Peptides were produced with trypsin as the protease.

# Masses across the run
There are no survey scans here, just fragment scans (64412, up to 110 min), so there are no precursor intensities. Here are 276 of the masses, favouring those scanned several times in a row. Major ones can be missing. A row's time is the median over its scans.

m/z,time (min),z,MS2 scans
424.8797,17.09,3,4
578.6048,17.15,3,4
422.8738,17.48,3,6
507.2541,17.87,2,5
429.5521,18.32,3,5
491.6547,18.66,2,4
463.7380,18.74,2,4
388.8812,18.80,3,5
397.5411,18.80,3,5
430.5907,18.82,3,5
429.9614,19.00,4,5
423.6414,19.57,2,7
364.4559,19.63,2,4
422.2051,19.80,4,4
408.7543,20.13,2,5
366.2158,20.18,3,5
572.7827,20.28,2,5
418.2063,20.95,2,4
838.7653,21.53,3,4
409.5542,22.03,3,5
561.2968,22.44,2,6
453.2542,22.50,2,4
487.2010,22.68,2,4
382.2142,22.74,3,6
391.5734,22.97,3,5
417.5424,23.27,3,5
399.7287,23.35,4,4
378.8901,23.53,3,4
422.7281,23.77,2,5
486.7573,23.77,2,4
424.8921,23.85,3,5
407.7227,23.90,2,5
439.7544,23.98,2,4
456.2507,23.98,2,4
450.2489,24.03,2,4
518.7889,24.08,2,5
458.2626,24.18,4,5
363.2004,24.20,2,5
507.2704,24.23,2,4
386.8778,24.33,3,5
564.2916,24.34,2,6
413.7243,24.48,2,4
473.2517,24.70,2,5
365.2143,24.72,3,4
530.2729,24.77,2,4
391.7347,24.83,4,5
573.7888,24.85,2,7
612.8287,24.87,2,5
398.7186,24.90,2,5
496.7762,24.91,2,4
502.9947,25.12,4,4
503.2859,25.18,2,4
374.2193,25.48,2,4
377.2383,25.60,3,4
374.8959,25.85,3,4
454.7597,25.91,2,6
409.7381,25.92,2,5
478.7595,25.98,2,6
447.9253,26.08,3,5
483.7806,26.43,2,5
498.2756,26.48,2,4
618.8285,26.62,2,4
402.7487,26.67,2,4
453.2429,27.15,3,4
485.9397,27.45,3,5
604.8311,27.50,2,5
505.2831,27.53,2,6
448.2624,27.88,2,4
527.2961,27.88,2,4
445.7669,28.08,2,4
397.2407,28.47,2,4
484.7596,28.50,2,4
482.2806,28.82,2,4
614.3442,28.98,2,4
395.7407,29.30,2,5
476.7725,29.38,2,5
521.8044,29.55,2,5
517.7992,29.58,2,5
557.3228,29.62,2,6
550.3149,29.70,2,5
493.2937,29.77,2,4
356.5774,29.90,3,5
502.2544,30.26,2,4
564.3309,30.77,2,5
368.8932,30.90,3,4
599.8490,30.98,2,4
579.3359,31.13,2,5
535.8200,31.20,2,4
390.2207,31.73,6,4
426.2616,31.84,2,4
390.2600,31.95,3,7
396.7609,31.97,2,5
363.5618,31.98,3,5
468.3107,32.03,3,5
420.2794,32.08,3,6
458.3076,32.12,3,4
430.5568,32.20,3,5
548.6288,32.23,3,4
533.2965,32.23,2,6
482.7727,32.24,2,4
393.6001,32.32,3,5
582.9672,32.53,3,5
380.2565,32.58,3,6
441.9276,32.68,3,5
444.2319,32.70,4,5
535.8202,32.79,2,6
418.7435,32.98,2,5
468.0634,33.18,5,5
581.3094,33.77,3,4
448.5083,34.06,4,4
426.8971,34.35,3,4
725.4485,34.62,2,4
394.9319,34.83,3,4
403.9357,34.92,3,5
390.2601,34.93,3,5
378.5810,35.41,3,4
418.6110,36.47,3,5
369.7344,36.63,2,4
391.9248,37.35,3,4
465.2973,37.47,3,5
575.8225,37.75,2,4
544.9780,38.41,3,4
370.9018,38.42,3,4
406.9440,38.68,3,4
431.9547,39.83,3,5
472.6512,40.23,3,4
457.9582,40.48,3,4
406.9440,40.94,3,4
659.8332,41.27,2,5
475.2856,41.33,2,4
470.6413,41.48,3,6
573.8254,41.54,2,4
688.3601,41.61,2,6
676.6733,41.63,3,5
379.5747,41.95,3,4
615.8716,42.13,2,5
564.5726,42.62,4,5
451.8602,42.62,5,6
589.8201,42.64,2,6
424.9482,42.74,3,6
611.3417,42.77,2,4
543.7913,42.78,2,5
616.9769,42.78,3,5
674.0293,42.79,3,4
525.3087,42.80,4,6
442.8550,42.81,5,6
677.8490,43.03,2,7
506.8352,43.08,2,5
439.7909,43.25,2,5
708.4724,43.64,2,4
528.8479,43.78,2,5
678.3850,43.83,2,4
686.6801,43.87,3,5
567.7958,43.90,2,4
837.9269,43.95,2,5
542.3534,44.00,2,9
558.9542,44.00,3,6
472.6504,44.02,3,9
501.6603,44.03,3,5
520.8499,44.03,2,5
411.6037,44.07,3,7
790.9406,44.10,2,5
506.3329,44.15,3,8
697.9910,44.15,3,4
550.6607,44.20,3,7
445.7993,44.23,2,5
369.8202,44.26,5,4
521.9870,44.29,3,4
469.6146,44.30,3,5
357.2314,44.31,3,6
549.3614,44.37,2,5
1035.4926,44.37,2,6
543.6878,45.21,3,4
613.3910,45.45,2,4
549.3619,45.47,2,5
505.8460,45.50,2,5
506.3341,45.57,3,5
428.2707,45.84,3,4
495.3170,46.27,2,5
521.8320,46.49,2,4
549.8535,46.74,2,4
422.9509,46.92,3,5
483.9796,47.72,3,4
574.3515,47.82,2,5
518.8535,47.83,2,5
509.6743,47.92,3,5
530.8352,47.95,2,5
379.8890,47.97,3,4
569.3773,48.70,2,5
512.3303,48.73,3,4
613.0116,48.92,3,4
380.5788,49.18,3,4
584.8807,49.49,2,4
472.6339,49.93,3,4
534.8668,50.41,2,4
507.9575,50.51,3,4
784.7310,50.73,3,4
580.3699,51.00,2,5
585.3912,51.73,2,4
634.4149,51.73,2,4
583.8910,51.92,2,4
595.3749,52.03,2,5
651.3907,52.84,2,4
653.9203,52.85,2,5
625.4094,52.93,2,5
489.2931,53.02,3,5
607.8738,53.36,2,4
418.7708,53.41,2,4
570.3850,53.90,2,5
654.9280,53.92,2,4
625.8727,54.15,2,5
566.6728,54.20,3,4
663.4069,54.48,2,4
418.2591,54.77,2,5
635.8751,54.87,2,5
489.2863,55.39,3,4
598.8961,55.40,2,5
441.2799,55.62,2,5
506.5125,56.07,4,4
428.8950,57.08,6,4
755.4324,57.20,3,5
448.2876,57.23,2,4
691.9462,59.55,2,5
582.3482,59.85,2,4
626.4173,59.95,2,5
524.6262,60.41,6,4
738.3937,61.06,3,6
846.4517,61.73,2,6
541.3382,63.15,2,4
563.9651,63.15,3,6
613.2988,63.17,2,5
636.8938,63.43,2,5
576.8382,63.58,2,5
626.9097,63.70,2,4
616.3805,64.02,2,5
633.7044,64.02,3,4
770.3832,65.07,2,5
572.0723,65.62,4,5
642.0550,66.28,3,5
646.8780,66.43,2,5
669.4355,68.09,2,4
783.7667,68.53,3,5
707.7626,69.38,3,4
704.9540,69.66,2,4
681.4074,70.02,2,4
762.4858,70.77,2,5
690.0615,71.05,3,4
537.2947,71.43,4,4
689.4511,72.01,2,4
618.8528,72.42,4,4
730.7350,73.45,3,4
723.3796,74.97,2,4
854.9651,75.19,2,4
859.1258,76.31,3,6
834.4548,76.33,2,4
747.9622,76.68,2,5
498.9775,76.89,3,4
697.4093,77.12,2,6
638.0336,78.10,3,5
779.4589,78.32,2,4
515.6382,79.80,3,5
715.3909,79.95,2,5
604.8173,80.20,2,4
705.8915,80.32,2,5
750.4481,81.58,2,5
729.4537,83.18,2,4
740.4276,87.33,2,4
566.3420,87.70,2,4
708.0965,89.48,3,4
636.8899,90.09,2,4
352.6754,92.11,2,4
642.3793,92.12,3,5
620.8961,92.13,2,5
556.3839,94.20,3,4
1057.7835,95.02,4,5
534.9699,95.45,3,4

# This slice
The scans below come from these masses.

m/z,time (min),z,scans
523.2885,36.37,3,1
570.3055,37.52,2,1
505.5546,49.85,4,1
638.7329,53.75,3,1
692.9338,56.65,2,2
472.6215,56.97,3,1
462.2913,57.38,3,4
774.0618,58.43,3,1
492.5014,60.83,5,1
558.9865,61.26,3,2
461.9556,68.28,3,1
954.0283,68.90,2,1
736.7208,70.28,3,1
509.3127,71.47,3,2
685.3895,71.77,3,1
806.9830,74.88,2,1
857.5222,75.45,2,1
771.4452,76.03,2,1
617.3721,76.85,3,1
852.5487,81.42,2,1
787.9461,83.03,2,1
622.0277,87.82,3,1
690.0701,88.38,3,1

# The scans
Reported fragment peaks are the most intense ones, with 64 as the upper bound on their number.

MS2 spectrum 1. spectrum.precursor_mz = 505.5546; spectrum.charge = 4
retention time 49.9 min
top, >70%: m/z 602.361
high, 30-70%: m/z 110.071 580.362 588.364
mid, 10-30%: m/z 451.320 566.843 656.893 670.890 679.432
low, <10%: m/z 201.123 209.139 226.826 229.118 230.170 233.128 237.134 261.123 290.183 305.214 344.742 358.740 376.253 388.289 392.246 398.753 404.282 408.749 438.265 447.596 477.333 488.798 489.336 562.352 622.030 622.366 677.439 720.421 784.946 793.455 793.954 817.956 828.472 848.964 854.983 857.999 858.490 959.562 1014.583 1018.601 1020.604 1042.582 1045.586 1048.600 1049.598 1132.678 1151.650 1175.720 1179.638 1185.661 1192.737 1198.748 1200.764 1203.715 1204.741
Peak identities: 451.320 [y1 +K[TMTpro]], 580.362 [y2 +E], 679.432 [y3 +V], 408.749 [y4++ +H], 376.253 [b1 +[TMTpro]-A], 489.336 [b2 +L], 358.740 [b4++ +AR], 488.798 [b6++ +PY], 1132.678 [b8 +VG], 566.843 [b8++], 1203.715 [b9 +A], 602.361 [b9++], 670.890 [b10++ +H], 447.596 [b10+++], 720.421 [b11++ +V], 784.946 [b12++ +E], 562.352 [y2-H2O], 398.753 [b5-NH3++], 959.562 [b6-NH3], 1175.720 [a9], 201.123 [int. VE-CO], 209.139 [int. HV-CO], 229.118 [int. VE], 233.128 [int. PY-CO], 237.134 [int. HV], 261.123 [int. PY], 110.071 [imm(H)], 305.214 [tag ion]
Likeliest peptide: [TMTpro]-ALARPYVGAHVEK[TMTpro] (prob. 0.99)

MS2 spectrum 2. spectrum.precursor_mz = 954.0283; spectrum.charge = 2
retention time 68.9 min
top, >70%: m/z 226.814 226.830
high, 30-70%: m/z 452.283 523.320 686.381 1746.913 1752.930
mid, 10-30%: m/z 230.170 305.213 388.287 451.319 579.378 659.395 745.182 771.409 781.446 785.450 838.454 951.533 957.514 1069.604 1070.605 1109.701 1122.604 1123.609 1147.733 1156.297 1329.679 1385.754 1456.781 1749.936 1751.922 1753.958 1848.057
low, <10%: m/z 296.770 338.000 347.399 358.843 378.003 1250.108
Peak identities: 451.319 [y1 +K[TMTpro]], 579.378 [y2 +Q], 781.446 [y4 +SD], 838.454 [y5 +G], 951.533 [y6 +I], 1122.604 [y8 +GN], 452.283 [b1 +[TMTpro]-F], 523.320 [b2 +A], 686.381 [b3 +Y], 785.450 [b4 +V], 1069.604 [b7 +GNI], 305.213 [tag ion], 1070.605 [b7 M+1], 1123.609 [y8 M+1]
Likeliest peptide: [TMTpro]-FAYVGNIGSDQK[TMTpro] (prob. 0.99)

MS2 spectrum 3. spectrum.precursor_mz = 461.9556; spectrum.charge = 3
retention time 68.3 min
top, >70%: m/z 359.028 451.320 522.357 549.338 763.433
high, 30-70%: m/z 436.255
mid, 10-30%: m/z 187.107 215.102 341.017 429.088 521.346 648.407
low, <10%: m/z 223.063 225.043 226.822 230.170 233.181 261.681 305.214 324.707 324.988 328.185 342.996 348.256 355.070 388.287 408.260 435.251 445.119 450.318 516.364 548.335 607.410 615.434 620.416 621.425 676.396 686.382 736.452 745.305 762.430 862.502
Peak identities: 451.320 [y1 +K[TMTpro]], 522.357 [y2 +A], 261.681 [y2++], 621.425 [y3 +V], 736.452 [y4 +D], 436.255 [b1 +[TMTpro]-M], 549.338 [b2 +I], 648.407 [b3 +V], 763.433 [b4 +D], 862.502 [b5 +V], 408.260 [a1], 521.346 [a2], 620.416 [a3], 187.107 [int. VD-CO], 215.102 [int. VD], 328.185 [int. IVD], 305.214 [tag ion]
Likeliest peptide: [TMTpro]-MIVDVAK[TMTpro] (prob. 0.50); alternatively [TMTpro]-MLVDVAK[TMTpro] (prob. 0.50)
Mass alone cannot separate the I and L versions.

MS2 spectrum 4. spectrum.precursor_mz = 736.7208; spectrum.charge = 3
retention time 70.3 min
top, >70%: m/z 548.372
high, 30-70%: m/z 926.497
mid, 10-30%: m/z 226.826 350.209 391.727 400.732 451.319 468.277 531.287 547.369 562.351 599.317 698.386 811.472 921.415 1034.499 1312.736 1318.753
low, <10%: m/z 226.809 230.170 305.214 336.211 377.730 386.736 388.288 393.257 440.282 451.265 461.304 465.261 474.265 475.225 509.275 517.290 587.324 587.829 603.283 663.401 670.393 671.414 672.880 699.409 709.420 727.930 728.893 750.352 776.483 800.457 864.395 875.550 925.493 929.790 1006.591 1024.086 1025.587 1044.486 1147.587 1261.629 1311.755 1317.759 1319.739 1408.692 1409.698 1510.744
Peak identities: 475.225 [y4], 603.283 [y5 +Q], 750.352 [y6 +F], 864.395 [y7 +N], 921.415 [y8 +G], 1034.499 [y9 +I], 1147.587 [y10 +I], 1261.629 [y11 +N], 1408.692 [y12 +F], 461.304 [b2 +[TMTpro]-GV], 562.351 [b3 +T], 699.409 [b4 +H], 350.209 [b4++], 800.457 [b5 +T], 400.732 [b5++], 474.265 [b6++ +F], 531.287 [b7++ +N], 587.829 [b8++ +I], 672.880 [b10++ +IG], 391.727 [b5-H2O++], 465.261 [b6-H2O++], 671.414 [a4], 305.214 [tag ion], 1409.698 [y12 M+1]
Likeliest peptide: [TMTpro]-GVTHTFNIIGNFQGQDR (prob. 0.99)
Another precursor seems to contribute: [TMTpro]-YMVLDPK[TMTpro] (2+, m/z 737.43): 451.319 [y1], 548.372 [y2], 599.317 [b2], 663.401 [y3], 698.386 [b3], 776.483 [y4], 811.472 [b4], 875.550 [y5], 926.497 [b5], 1006.591 [y6]

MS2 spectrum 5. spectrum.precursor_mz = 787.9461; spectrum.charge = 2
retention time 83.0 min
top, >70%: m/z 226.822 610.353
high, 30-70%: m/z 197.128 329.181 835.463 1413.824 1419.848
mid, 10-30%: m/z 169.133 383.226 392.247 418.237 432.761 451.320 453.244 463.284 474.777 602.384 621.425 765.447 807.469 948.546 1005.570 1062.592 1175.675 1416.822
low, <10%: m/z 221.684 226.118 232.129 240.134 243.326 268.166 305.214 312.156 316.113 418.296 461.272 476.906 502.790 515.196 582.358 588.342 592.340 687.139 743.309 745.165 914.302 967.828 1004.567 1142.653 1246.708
Peak identities: 232.129 [y2 +VN], 329.181 [y3 +P], 463.284 [b2 +[TMTpro]-GT], 610.353 [b3 +F], 835.463 [b5 +PQ], 948.546 [b6 +L], 1062.592 [b7 +N], 1175.675 [b8 +L], 1246.708 [b9 +A], 312.156 [y3-NH3], 592.340 [b3-H2O], 582.358 [a3], 807.469 [a5], 268.166 [int. APV], 453.244 [int. PQLN], 305.214 [tag ion]
Likeliest peptide: [TMTpro]-GTFPQLNLAPVN (prob. 0.99)

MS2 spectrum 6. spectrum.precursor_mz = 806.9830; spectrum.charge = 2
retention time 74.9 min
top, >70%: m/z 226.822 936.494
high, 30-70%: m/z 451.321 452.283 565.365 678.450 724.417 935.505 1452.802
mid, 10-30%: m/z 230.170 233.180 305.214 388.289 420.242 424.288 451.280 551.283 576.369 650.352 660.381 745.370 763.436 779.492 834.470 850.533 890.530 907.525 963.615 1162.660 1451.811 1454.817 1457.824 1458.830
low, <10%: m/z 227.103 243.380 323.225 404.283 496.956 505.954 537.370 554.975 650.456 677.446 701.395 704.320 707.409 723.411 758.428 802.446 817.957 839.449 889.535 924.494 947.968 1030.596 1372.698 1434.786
Peak identities: 451.321 [y1 +K[TMTpro]], 565.365 [y2 +N], 678.450 [y3 +L], 779.492 [y4 +T], 850.533 [y5 +A], 963.615 [y6 +L], 420.242 [b1 +[TMTpro]-D], 551.283 [b2 +M], 650.352 [b3 +V], 763.436 [b4 +L], 834.470 [b5 +A], 1162.660 [b8 +TLN], 1030.596 [b7-H2O], 305.214 [tag ion]
Likeliest peptide: [TMTpro]-DMVLATLNK[TMTpro] (prob. 0.99)
Another precursor seems to contribute: [TMTpro]-FLLPDGSEK[TMTpro] (2+, m/z 807.47): 724.417 [y4], 839.449 [y5], 890.530 [b5], 936.494 [y6]

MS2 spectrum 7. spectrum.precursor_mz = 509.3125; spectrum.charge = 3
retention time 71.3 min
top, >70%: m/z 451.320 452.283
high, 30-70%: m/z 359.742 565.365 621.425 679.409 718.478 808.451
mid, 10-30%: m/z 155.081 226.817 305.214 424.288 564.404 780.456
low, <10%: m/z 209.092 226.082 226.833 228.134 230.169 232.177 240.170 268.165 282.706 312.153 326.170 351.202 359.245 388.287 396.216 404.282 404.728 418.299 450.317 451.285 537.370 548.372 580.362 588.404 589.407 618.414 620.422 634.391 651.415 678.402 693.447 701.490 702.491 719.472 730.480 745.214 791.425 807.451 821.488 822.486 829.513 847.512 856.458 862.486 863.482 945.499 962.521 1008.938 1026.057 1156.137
Peak identities: 451.320 [y1 +K[TMTpro]], 564.404 [y2 +L], 282.706 [y2++], 621.425 [y3 +G], 718.478 [y4 +P], 359.742 [y4++], 847.512 [y5 +E], 452.283 [b1 +[TMTpro]-F], 565.365 [b2 +L], 679.409 [b3 +N], 808.451 [b4 +E], 962.521 [b6 +PG], 829.513 [y5-H2O], 791.425 [b4-NH3], 945.499 [b6-NH3], 424.288 [a1], 537.370 [a2], 651.415 [a3], 780.456 [a4], 155.081 [int. PG], 228.134 [int. LN], 268.165 [int. PGL], 305.214 [tag ion]
Likeliest peptide: [TMTpro]-FLNEPGLK[TMTpro] (prob. 0.99)

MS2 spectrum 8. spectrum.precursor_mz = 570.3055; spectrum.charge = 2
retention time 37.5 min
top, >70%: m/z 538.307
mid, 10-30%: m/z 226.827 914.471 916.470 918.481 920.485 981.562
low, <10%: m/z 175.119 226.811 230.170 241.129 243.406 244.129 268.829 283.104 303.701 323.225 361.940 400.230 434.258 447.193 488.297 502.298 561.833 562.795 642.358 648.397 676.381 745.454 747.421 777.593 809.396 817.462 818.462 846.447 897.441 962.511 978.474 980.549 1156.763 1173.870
Peak identities: 175.119 [y1 +R], 434.258 [b1 +[TMTpro]-E], 676.381 [b3 +LE], 747.421 [b4 +A], 818.462 [b5 +A], 400.230 [y4-CH4SO], 642.358 [y6-CH4SO], 538.307 [precursor-CH4SO++]
Likeliest peptide: [TMTpro]-ELEAAM[Oxidation]R (prob. 0.90)

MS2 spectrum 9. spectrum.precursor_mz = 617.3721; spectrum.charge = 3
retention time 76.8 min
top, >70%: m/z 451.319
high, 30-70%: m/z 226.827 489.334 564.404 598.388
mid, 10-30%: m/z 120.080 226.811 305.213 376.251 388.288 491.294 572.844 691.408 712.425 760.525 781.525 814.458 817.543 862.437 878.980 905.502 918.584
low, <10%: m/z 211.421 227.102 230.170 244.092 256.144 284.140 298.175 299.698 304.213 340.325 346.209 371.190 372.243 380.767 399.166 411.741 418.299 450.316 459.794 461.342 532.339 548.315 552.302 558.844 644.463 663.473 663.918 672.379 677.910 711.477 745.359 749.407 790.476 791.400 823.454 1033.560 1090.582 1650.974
Peak identities: -
Likeliest peptide: none found

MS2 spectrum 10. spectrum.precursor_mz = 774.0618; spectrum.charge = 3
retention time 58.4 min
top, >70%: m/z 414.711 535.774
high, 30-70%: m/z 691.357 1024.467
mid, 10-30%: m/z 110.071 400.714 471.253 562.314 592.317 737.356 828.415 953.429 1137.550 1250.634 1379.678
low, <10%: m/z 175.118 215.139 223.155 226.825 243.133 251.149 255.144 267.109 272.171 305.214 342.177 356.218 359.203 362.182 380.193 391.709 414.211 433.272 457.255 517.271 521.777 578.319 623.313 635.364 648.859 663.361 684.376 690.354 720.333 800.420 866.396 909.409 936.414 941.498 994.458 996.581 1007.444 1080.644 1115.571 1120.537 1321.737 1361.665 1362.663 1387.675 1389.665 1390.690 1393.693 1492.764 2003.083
Peak identities: 175.118 [y1 +R], 272.171 [y2 +P], 359.203 [y3 +S], 623.313 [y5 +YT], 737.356 [y6 +N], 866.396 [y7 +E], 953.429 [y8 +S], 1024.467 [y9 +A], 1137.550 [y10 +I], 1250.634 [y11 +L], 1379.678 [y12 +E], 1492.764 [y13 +I], 433.272 [b1 +[TMTpro]-Q], 562.314 [b2 +E], 691.357 [b3 +E], 828.415 [b4 +H], 414.711 [b4++], 941.498 [b5 +I], 471.253 [b5++], 535.774 [b6++ +E], 592.317 [b7++ +L], 648.859 [b8++ +I], 684.376 [b9++ +A], 255.144 [y2-NH3], 342.177 [y3-NH3], 720.333 [y6-NH3], 1007.444 [y9-NH3], 1361.665 [y12-H2O], 1362.663 [y12-NH3], 663.361 [a3], 800.420 [a4], 215.139 [int. IE-CO], 223.155 [int. HI-CO], 243.133 [int. IE], 251.149 [int. HI], 267.109 [int. EH], 356.218 [int. IEL], 362.182 [int. EHI-H2O], 380.193 [int. EHI], 110.071 [imm(H)], 305.214 [tag ion]
Likeliest peptide: [TMTpro]-QEEHIELIASENYTSPR (prob. 0.99)

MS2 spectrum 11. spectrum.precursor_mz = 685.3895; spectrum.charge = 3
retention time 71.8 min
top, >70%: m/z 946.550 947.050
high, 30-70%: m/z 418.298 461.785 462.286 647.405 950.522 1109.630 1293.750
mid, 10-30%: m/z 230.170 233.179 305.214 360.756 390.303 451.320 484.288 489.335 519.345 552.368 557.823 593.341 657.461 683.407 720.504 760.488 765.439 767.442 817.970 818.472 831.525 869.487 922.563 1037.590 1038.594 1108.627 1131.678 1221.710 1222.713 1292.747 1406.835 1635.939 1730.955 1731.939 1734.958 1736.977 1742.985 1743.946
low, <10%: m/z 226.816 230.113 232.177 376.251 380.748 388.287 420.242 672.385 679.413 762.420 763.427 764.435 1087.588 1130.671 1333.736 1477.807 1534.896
Peak identities: 451.320 [y1 +K[TMTpro]], 552.368 [y2 +T], 683.407 [y3 +M], 869.487 [y4 +W], 1087.588 [y6 +FA], 817.970 [y8++ +K[TMTpro]D], 420.242 [b1 +[TMTpro]-D], 484.288 [b3++ +K[TMTpro]D], 557.823 [b4++ +F], 593.341 [b5++ +A], 305.214 [tag ion]
Likeliest peptide: [TMTpro]-DK[TMTpro]DFAWMTK[TMTpro] (prob. 0.90)
Another precursor seems to contribute: [TMTpro]-LTQIAIADSDK[TMTpro]LR (3+, m/z 684.75): 519.345 [b2], 647.405 [b3], 720.504 [y3], 760.488 [b4], 831.525 [b5], 922.563 [y5], 1037.590 [y6], 1108.627 [y7], 1130.671 [b8], 1221.710 [y8], 1292.747 [y9]

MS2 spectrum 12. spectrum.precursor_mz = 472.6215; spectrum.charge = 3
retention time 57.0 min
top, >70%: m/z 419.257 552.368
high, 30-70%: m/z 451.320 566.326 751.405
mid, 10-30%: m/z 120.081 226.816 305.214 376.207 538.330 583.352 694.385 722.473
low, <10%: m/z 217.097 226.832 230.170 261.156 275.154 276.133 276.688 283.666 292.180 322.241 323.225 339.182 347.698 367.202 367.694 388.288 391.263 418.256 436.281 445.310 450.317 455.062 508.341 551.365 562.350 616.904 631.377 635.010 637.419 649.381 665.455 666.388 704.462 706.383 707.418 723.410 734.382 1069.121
Peak identities: 451.320 [y1 +K[TMTpro]], 552.368 [y2 +T], 276.688 [y2++], 665.455 [y3 +I], 722.473 [y4 +G], 419.257 [b1 +[TMTpro]-N], 566.326 [b2 +F], 694.385 [b3 +Q], 751.405 [b4 +G], 704.462 [y4-H2O], 734.382 [b4-NH3], 391.263 [a1], 538.330 [a2], 666.388 [a3], 723.410 [a4], 276.133 [int. FQ], 120.081 [imm(F)], 305.214 [tag ion]
Likeliest peptide: [TMTpro]-NFQGITK[TMTpro] (prob. 0.99)

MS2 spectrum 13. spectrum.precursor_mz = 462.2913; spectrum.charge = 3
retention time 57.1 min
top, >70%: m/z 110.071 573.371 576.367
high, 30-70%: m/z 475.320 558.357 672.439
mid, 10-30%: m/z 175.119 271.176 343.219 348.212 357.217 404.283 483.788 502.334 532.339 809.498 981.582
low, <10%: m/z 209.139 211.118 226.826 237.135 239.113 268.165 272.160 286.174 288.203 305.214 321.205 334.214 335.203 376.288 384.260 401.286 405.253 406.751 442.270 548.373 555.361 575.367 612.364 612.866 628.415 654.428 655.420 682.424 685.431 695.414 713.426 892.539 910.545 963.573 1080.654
Peak identities: 175.119 [y1 +R], 288.203 [y2 +L], 401.286 [y3 +I], 502.334 [y4 +T], 573.371 [y5 +A], 672.439 [y6 +V], 809.498 [y7 +H], 405.253 [y7++], 910.545 [y8 +T], 981.582 [y9 +A], 404.283 [b1 +[TMTpro]-V], 475.320 [b2 +A], 576.367 [b3 +T], 713.426 [b4 +H], 357.217 [b4++], 406.751 [b5++ +V], 442.270 [b6++ +A], 271.176 [y2-NH3], 384.260 [y3-NH3], 555.361 [y5-H2O], 654.428 [y6-H2O], 655.420 [y6-NH3], 892.539 [y8-H2O], 963.573 [y9-H2O], 558.357 [b3-H2O], 695.414 [b4-H2O], 348.212 [b4-H2O++], 483.788 [b7-H2O++], 376.288 [a1], 548.373 [a3], 685.431 [a4], 209.139 [int. HV-CO], 211.118 [int. TH-CO], 237.135 [int. HV], 239.113 [int. TH], 268.165 [int. ATI-H2O], 272.160 [int. VAT], 286.174 [int. ATI], 110.071 [imm(H)], 305.214 [tag ion]
Likeliest peptide: [TMTpro]-VATHVATILR (prob. 0.99)

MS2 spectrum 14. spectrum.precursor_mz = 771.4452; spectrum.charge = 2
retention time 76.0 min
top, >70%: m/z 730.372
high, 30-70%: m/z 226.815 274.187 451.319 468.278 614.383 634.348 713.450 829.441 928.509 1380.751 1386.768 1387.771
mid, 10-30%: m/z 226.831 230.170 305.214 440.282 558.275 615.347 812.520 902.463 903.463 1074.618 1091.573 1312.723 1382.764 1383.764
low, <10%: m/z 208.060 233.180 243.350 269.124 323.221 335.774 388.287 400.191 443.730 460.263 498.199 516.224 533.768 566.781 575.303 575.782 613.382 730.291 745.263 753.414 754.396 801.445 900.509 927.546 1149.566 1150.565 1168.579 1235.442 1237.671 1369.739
Peak identities: 451.319 [y1 +K[TMTpro]], 614.383 [y2 +Y], 713.450 [y3 +V], 812.520 [y4 +V], 927.546 [y5 +D], 1074.618 [y6 +F], 468.278 [b1 +[TMTpro]-Y], 615.347 [b2 +F], 730.372 [b3 +D], 829.441 [b4 +V], 928.509 [b5 +V], 1091.573 [b6 +Y], 440.282 [a1], 801.445 [a4], 900.509 [a5], 305.214 [tag ion]
Likeliest peptide: [TMTpro]-YFDVVYK[TMTpro] (prob. 0.99)

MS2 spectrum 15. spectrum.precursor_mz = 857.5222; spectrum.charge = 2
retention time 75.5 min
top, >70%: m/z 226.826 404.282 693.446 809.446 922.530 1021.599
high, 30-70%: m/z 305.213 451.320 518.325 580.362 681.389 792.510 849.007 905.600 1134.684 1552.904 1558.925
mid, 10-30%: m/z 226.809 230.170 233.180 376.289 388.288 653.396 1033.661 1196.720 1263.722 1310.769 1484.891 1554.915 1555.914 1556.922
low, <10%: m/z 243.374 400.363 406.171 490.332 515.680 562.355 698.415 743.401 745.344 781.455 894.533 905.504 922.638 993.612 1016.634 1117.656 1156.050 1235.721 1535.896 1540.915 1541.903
Peak identities: 451.320 [y1 +K[TMTpro]], 580.362 [y2 +E], 693.446 [y3 +L], 792.510 [y4 +V], 905.600 [y5 +L], 1033.661 [y6 +Q], 1196.720 [y7 +Y], 1310.769 [y8 +N], 404.282 [b1 +[TMTpro]-V], 518.325 [b2 +N], 681.389 [b3 +Y], 809.446 [b4 +Q], 922.530 [b5 +L], 1021.599 [b6 +V], 1134.684 [b7 +L], 1263.722 [b8 +E], 562.355 [y2-H2O], 1016.634 [y6-NH3], 905.504 [b5-NH3], 1117.656 [b7-NH3], 376.289 [a1], 490.332 [a2], 653.396 [a3], 781.455 [a4], 894.533 [a5], 849.007 [precursor-NH3++], 406.171 [int. NYQ], 305.213 [tag ion]
Likeliest peptide: [TMTpro]-VNYQLVLEK[TMTpro] (prob. 0.99)

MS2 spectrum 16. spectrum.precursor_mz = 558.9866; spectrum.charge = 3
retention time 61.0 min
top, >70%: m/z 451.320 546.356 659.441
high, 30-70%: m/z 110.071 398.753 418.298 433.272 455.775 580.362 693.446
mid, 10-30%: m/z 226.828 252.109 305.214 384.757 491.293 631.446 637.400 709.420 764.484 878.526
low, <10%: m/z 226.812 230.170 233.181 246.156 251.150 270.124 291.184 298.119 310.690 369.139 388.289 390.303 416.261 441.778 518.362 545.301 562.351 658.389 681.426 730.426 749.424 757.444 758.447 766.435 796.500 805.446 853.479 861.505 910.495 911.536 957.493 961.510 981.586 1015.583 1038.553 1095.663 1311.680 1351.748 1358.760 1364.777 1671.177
Peak identities: 451.320 [y1 +K[TMTpro]], 637.400 [y2 +W], 418.298 [b1 +[TMTpro]-I], 709.420 [b3 +YQ], 766.435 [b4 +G], 853.479 [b5 +S], 910.495 [b6 +G], 1038.553 [b7 +Q], 310.690 [y2-NH3++], 805.446 [y4-NH3], 390.303 [a1], 681.426 [a3], 305.214 [tag ion]
Likeliest peptide: [TMTpro]-IYQGSGQWK[TMTpro] (prob. 0.98)
Another precursor seems to contribute: [TMTpro]-QLLHNALEK[TMTpro] (3+, m/z 558.68): 546.356 [b2], 580.362 [y2], 659.441 [b3], 693.446 [y3], 764.484 [y4], 796.500 [b4], 878.526 [y5], 981.586 [b6], 1015.583 [y6]

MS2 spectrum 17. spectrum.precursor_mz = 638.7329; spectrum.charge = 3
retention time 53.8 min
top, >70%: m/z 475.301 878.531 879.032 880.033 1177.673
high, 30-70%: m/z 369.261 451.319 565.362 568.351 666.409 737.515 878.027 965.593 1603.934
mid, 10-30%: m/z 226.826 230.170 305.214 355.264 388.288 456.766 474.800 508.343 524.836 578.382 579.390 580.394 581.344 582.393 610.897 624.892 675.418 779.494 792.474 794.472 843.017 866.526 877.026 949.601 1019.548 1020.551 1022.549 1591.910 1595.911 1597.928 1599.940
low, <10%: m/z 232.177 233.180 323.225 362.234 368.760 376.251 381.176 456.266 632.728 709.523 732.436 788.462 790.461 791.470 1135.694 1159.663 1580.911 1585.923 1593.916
Peak identities: 451.319 [y1 +K[TMTpro]], 565.362 [y2 +N], 666.409 [y3 +T], 779.494 [y4 +I], 866.526 [y5 +S], 965.593 [y6 +V], 1177.673 [y8 +PD], 737.515 [b1 +[TMTpro]-K[TMTpro]], 369.261 [b1++], 949.601 [b3 +PD], 475.301 [b3++], 524.836 [b4++ +V], 1135.694 [b5 +S], 568.351 [b5++], 624.892 [b6++ +I], 675.418 [b7++ +T], 732.436 [b8++ +N], 1159.663 [y8-H2O], 709.523 [a1], 632.728 [precursor-H2O+++], 305.214 [tag ion]
Likeliest peptide: [TMTpro]-K[TMTpro]PDVSITNK[TMTpro] (prob. 0.99)

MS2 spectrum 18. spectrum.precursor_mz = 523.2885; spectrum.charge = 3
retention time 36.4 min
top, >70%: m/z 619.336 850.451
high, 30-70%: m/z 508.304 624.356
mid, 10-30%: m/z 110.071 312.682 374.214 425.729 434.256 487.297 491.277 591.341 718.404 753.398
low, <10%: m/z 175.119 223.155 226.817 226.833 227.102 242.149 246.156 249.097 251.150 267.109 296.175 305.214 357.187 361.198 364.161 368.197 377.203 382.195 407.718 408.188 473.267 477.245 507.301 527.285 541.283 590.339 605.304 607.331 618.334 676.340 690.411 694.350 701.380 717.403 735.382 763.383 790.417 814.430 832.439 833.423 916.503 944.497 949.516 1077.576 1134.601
Peak identities: 175.119 [y1 +R], 246.156 [y2 +A], 374.214 [y3 +Q], 487.297 [y4 +I], 624.356 [y5 +H], 312.682 [y5++], 753.398 [y6 +E], 377.203 [y6++], 850.451 [y7 +P], 425.729 [y7++], 949.516 [y8 +V], 1077.576 [y9 +Q], 1134.601 [y10 +G], 434.256 [b1 +[TMTpro]-E], 491.277 [b2 +G], 619.336 [b3 +Q], 718.404 [b4 +V], 944.497 [b6 +PE], 541.283 [b7++ +H], 357.187 [y3-NH3], 607.331 [y5-NH3], 735.382 [y6-H2O], 368.197 [y6-H2O++], 832.439 [y7-H2O], 833.423 [y7-NH3], 473.267 [b2-H2O], 701.380 [b4-NH3], 591.341 [a3], 690.411 [a4], 916.503 [a6], 223.155 [int. HI-CO], 227.102 [int. PE], 242.149 [int. IQ], 249.097 [int. EH-H2O], 251.150 [int. HI], 267.109 [int. EH], 364.161 [int. PEH], 477.245 [int. PEHI], 605.304 [int. PEHIQ], 676.340 [int. PEHIQA], 110.071 [imm(H)], 305.214 [tag ion]
Likeliest peptide: [TMTpro]-EGQVPEHIQAR (prob. 0.99)

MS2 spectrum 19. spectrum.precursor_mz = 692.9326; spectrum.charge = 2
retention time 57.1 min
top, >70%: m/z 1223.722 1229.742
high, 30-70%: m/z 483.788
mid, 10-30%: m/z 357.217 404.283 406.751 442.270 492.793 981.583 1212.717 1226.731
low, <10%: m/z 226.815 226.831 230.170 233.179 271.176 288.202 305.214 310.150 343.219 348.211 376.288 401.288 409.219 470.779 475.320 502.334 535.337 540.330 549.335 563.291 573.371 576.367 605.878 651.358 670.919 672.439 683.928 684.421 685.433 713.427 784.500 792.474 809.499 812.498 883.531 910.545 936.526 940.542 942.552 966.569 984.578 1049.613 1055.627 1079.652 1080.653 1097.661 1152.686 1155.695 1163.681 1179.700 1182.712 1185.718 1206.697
The same neutral mass as scan 13, in a different charge state and at about the same time. The peaks in common include that scan's y2, y3, y4, y5, y6, y7, y8 and y9.
Peak identities: 288.202 [y2 +LR], 401.288 [y3 +I], 502.334 [y4 +T], 573.371 [y5 +A], 672.439 [y6 +V], 809.499 [y7 +H], 910.545 [y8 +T], 981.583 [y9 +A], 404.283 [b1 +[TMTpro]-V], 475.320 [b2 +A], 576.367 [b3 +T], 713.427 [b4 +H], 812.498 [b5 +V], 406.751 [b5++], 883.531 [b6 +A], 442.270 [b6++], 984.578 [b7 +T], 492.793 [b7++], 1097.661 [b8 +I], 549.335 [b8++], 605.878 [b9++ +L], 271.176 [y2-NH3], 792.474 [y7-NH3], 966.569 [b7-H2O], 483.788 [b7-H2O++], 1079.652 [b8-H2O], 540.330 [b8-H2O++], 376.288 [a1], 685.433 [a4], 784.500 [a5], 683.928 [precursor-H2O++], 684.421 [precursor-NH3++], 310.150 [int. ATH], 409.219 [int. ATHV], 305.214 [tag ion]
Likeliest peptide: [TMTpro]-VATHVATILR (prob. 0.99)

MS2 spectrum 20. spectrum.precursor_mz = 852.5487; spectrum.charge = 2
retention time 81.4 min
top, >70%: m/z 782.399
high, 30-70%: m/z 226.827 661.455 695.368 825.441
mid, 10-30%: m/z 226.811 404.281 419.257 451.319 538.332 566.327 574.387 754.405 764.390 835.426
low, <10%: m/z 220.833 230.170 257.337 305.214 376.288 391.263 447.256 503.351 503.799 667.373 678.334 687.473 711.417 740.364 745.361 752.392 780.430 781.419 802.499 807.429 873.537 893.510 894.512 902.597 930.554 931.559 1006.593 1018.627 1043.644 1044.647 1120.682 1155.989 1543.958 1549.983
Peak identities: 451.319 [y1 +K[TMTpro]], 661.455 [y3 +PL], 902.597 [y6 +AGI], 404.281 [b1 +[TMTpro]-V], 503.351 [b2 +V], 574.387 [b3 +A], 687.473 [b4 +L], 802.499 [b5 +N[Deamidated]], 873.537 [b6 +A], 930.554 [b7 +G], 1043.644 [b8 +I], 376.288 [a1], 305.214 [tag ion]
Likeliest peptide: [TMTpro]-VVALN[Deamidated]AGIPLK[TMTpro] (prob. 0.99)

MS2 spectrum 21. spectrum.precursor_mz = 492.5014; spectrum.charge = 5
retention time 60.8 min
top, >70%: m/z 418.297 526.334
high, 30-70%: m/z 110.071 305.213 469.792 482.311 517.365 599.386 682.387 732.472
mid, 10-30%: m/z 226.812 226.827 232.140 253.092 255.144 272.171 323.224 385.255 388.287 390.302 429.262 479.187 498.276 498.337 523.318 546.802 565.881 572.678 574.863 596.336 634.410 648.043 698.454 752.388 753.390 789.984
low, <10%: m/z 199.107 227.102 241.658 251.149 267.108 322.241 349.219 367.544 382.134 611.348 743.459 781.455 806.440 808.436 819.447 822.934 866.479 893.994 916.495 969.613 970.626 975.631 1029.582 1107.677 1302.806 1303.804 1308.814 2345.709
Peak identities: 272.171 [y2 +PR], 385.255 [y3 +I], 498.337 [y4 +I], 599.386 [y5 +T], 698.454 [y6 +V], 565.881 [y7++ +K[TMTpro]], 634.410 [y8++ +H], 732.472 [y10++ +PV], 789.984 [y11++ +D], 572.678 [y12+++ +H], 648.043 [y14+++ +PE], 418.297 [b1 +[TMTpro]-L], 517.365 [b2 +V], 743.459 [b4 +PE], 498.276 [b6++ +HD], 546.802 [b7++ +P], 596.336 [b8++ +V], 255.144 [y2-NH3], 390.302 [a1], 199.107 [int. PE-CO], 227.102 [int. PE], 253.092 [int. HD], 267.108 [int. EH], 382.134 [int. EHD], 479.187 [int. PEHD], 110.071 [imm(H)], 305.213 [tag ion]
Likeliest peptide: [TMTpro]-LVPEHDPVHK[TMTpro]VTIIPR (prob. 0.99)

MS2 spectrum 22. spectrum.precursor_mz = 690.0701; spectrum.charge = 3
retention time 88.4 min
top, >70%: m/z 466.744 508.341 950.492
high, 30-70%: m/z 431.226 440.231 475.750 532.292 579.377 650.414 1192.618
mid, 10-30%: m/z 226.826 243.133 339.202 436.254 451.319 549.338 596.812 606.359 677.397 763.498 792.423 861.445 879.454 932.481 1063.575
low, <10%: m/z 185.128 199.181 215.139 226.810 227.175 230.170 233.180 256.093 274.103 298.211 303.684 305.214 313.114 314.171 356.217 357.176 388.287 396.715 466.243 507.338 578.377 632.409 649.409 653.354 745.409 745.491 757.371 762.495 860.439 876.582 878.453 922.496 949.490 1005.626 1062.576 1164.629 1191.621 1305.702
Peak identities: 451.319 [y1 +K[TMTpro]], 508.341 [y2 +G], 579.377 [y3 +A], 650.414 [y4 +A], 763.498 [y5 +I], 876.582 [y6 +I], 1005.626 [y7 +E], 436.254 [b1 +[TMTpro]-M], 549.338 [b2 +L], 606.359 [b3 +G], 677.397 [b4 +A], 792.423 [b5 +D], 879.454 [b6 +S], 950.492 [b7 +A], 1063.575 [b8 +L], 1192.618 [b9 +E], 1305.702 [b10 +I], 632.409 [y4-H2O], 861.445 [b6-H2O], 932.481 [b7-H2O], 922.496 [a7], 1164.629 [a9], 185.128 [int. AL], 199.181 [int. II-CO], 215.139 [int. LE-CO], 227.175 [int. II], 243.133 [int. LE], 256.093 [int. ADS-H2O], 274.103 [int. ADS], 298.211 [int. IIA], 314.171 [int. ALE], 356.217 [int. LEI], 357.176 [int. LGAD], 305.214 [tag ion]
Likeliest peptide: [TMTpro]-MLGADSALEIIAAGK[TMTpro] (prob. 0.99)

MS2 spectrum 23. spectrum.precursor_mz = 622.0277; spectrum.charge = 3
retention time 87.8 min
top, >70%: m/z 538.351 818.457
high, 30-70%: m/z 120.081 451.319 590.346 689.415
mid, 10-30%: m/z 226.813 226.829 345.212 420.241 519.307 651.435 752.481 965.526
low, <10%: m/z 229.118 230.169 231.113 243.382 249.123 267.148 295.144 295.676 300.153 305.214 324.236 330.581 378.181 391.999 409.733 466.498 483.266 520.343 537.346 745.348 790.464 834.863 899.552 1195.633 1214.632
Peak identities: 451.319 [y1 +K[TMTpro]], 538.351 [y2 +S], 651.435 [y3 +L], 752.481 [y4 +T], 899.552 [y5 +F], 420.241 [b1 +[TMTpro]-D], 519.307 [b2 +V], 590.346 [b3 +A], 689.415 [b4 +V], 818.457 [b5 +E], 965.526 [b6 +F], 520.343 [y2-H2O], 1195.633 [b8-H2O], 790.464 [a5], 229.118 [int. VE], 231.113 [int. FT-H2O], 249.123 [int. FT], 267.148 [int. FF-CO], 295.144 [int. FF], 300.153 [int. AVE], 120.081 [imm(F)], 305.214 [tag ion]
Likeliest peptide: [TMTpro]-DVAVEFFTLSK[TMTpro] (prob. 0.99)

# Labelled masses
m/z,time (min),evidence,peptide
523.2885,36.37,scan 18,[TMTpro]-EGQVPEHIQAR
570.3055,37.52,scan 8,[TMTpro]-ELEAAM[Oxidation]R
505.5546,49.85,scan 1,[TMTpro]-ALARPYVGAHVEK[TMTpro]
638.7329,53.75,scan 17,[TMTpro]-K[TMTpro]PDVSITNK[TMTpro]
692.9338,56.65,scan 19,[TMTpro]-VATHVATILR
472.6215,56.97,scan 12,[TMTpro]-NFQGITK[TMTpro]
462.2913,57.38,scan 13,[TMTpro]-VATHVATILR
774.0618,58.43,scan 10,[TMTpro]-QEEHIELIASENYTSPR
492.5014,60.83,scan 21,[TMTpro]-LVPEHDPVHK[TMTpro]VTIIPR
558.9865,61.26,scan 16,[TMTpro]-IYQGSGQWK[TMTpro]
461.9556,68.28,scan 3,[TMTpro]-MIVDVAK[TMTpro] (I or L uncertain)
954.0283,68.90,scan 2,[TMTpro]-FAYVGNIGSDQK[TMTpro]
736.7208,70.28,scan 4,[TMTpro]-GVTHTFNIIGNFQGQDR
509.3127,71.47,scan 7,[TMTpro]-FLNEPGLK[TMTpro]
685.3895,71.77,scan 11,[TMTpro]-DK[TMTpro]DFAWMTK[TMTpro]
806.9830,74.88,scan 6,[TMTpro]-DMVLATLNK[TMTpro]
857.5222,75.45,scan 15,[TMTpro]-VNYQLVLEK[TMTpro]
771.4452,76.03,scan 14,[TMTpro]-YFDVVYK[TMTpro]
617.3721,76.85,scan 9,not assigned
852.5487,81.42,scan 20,[TMTpro]-VVALN[Deamidated]AGIPLK[TMTpro]
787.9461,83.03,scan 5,[TMTpro]-GTFPQLNLAPVN
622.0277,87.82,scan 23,[TMTpro]-DVAVEFFTLSK[TMTpro]
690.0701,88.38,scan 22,[TMTpro]-MLGADSALEIIAAGK[TMTpro]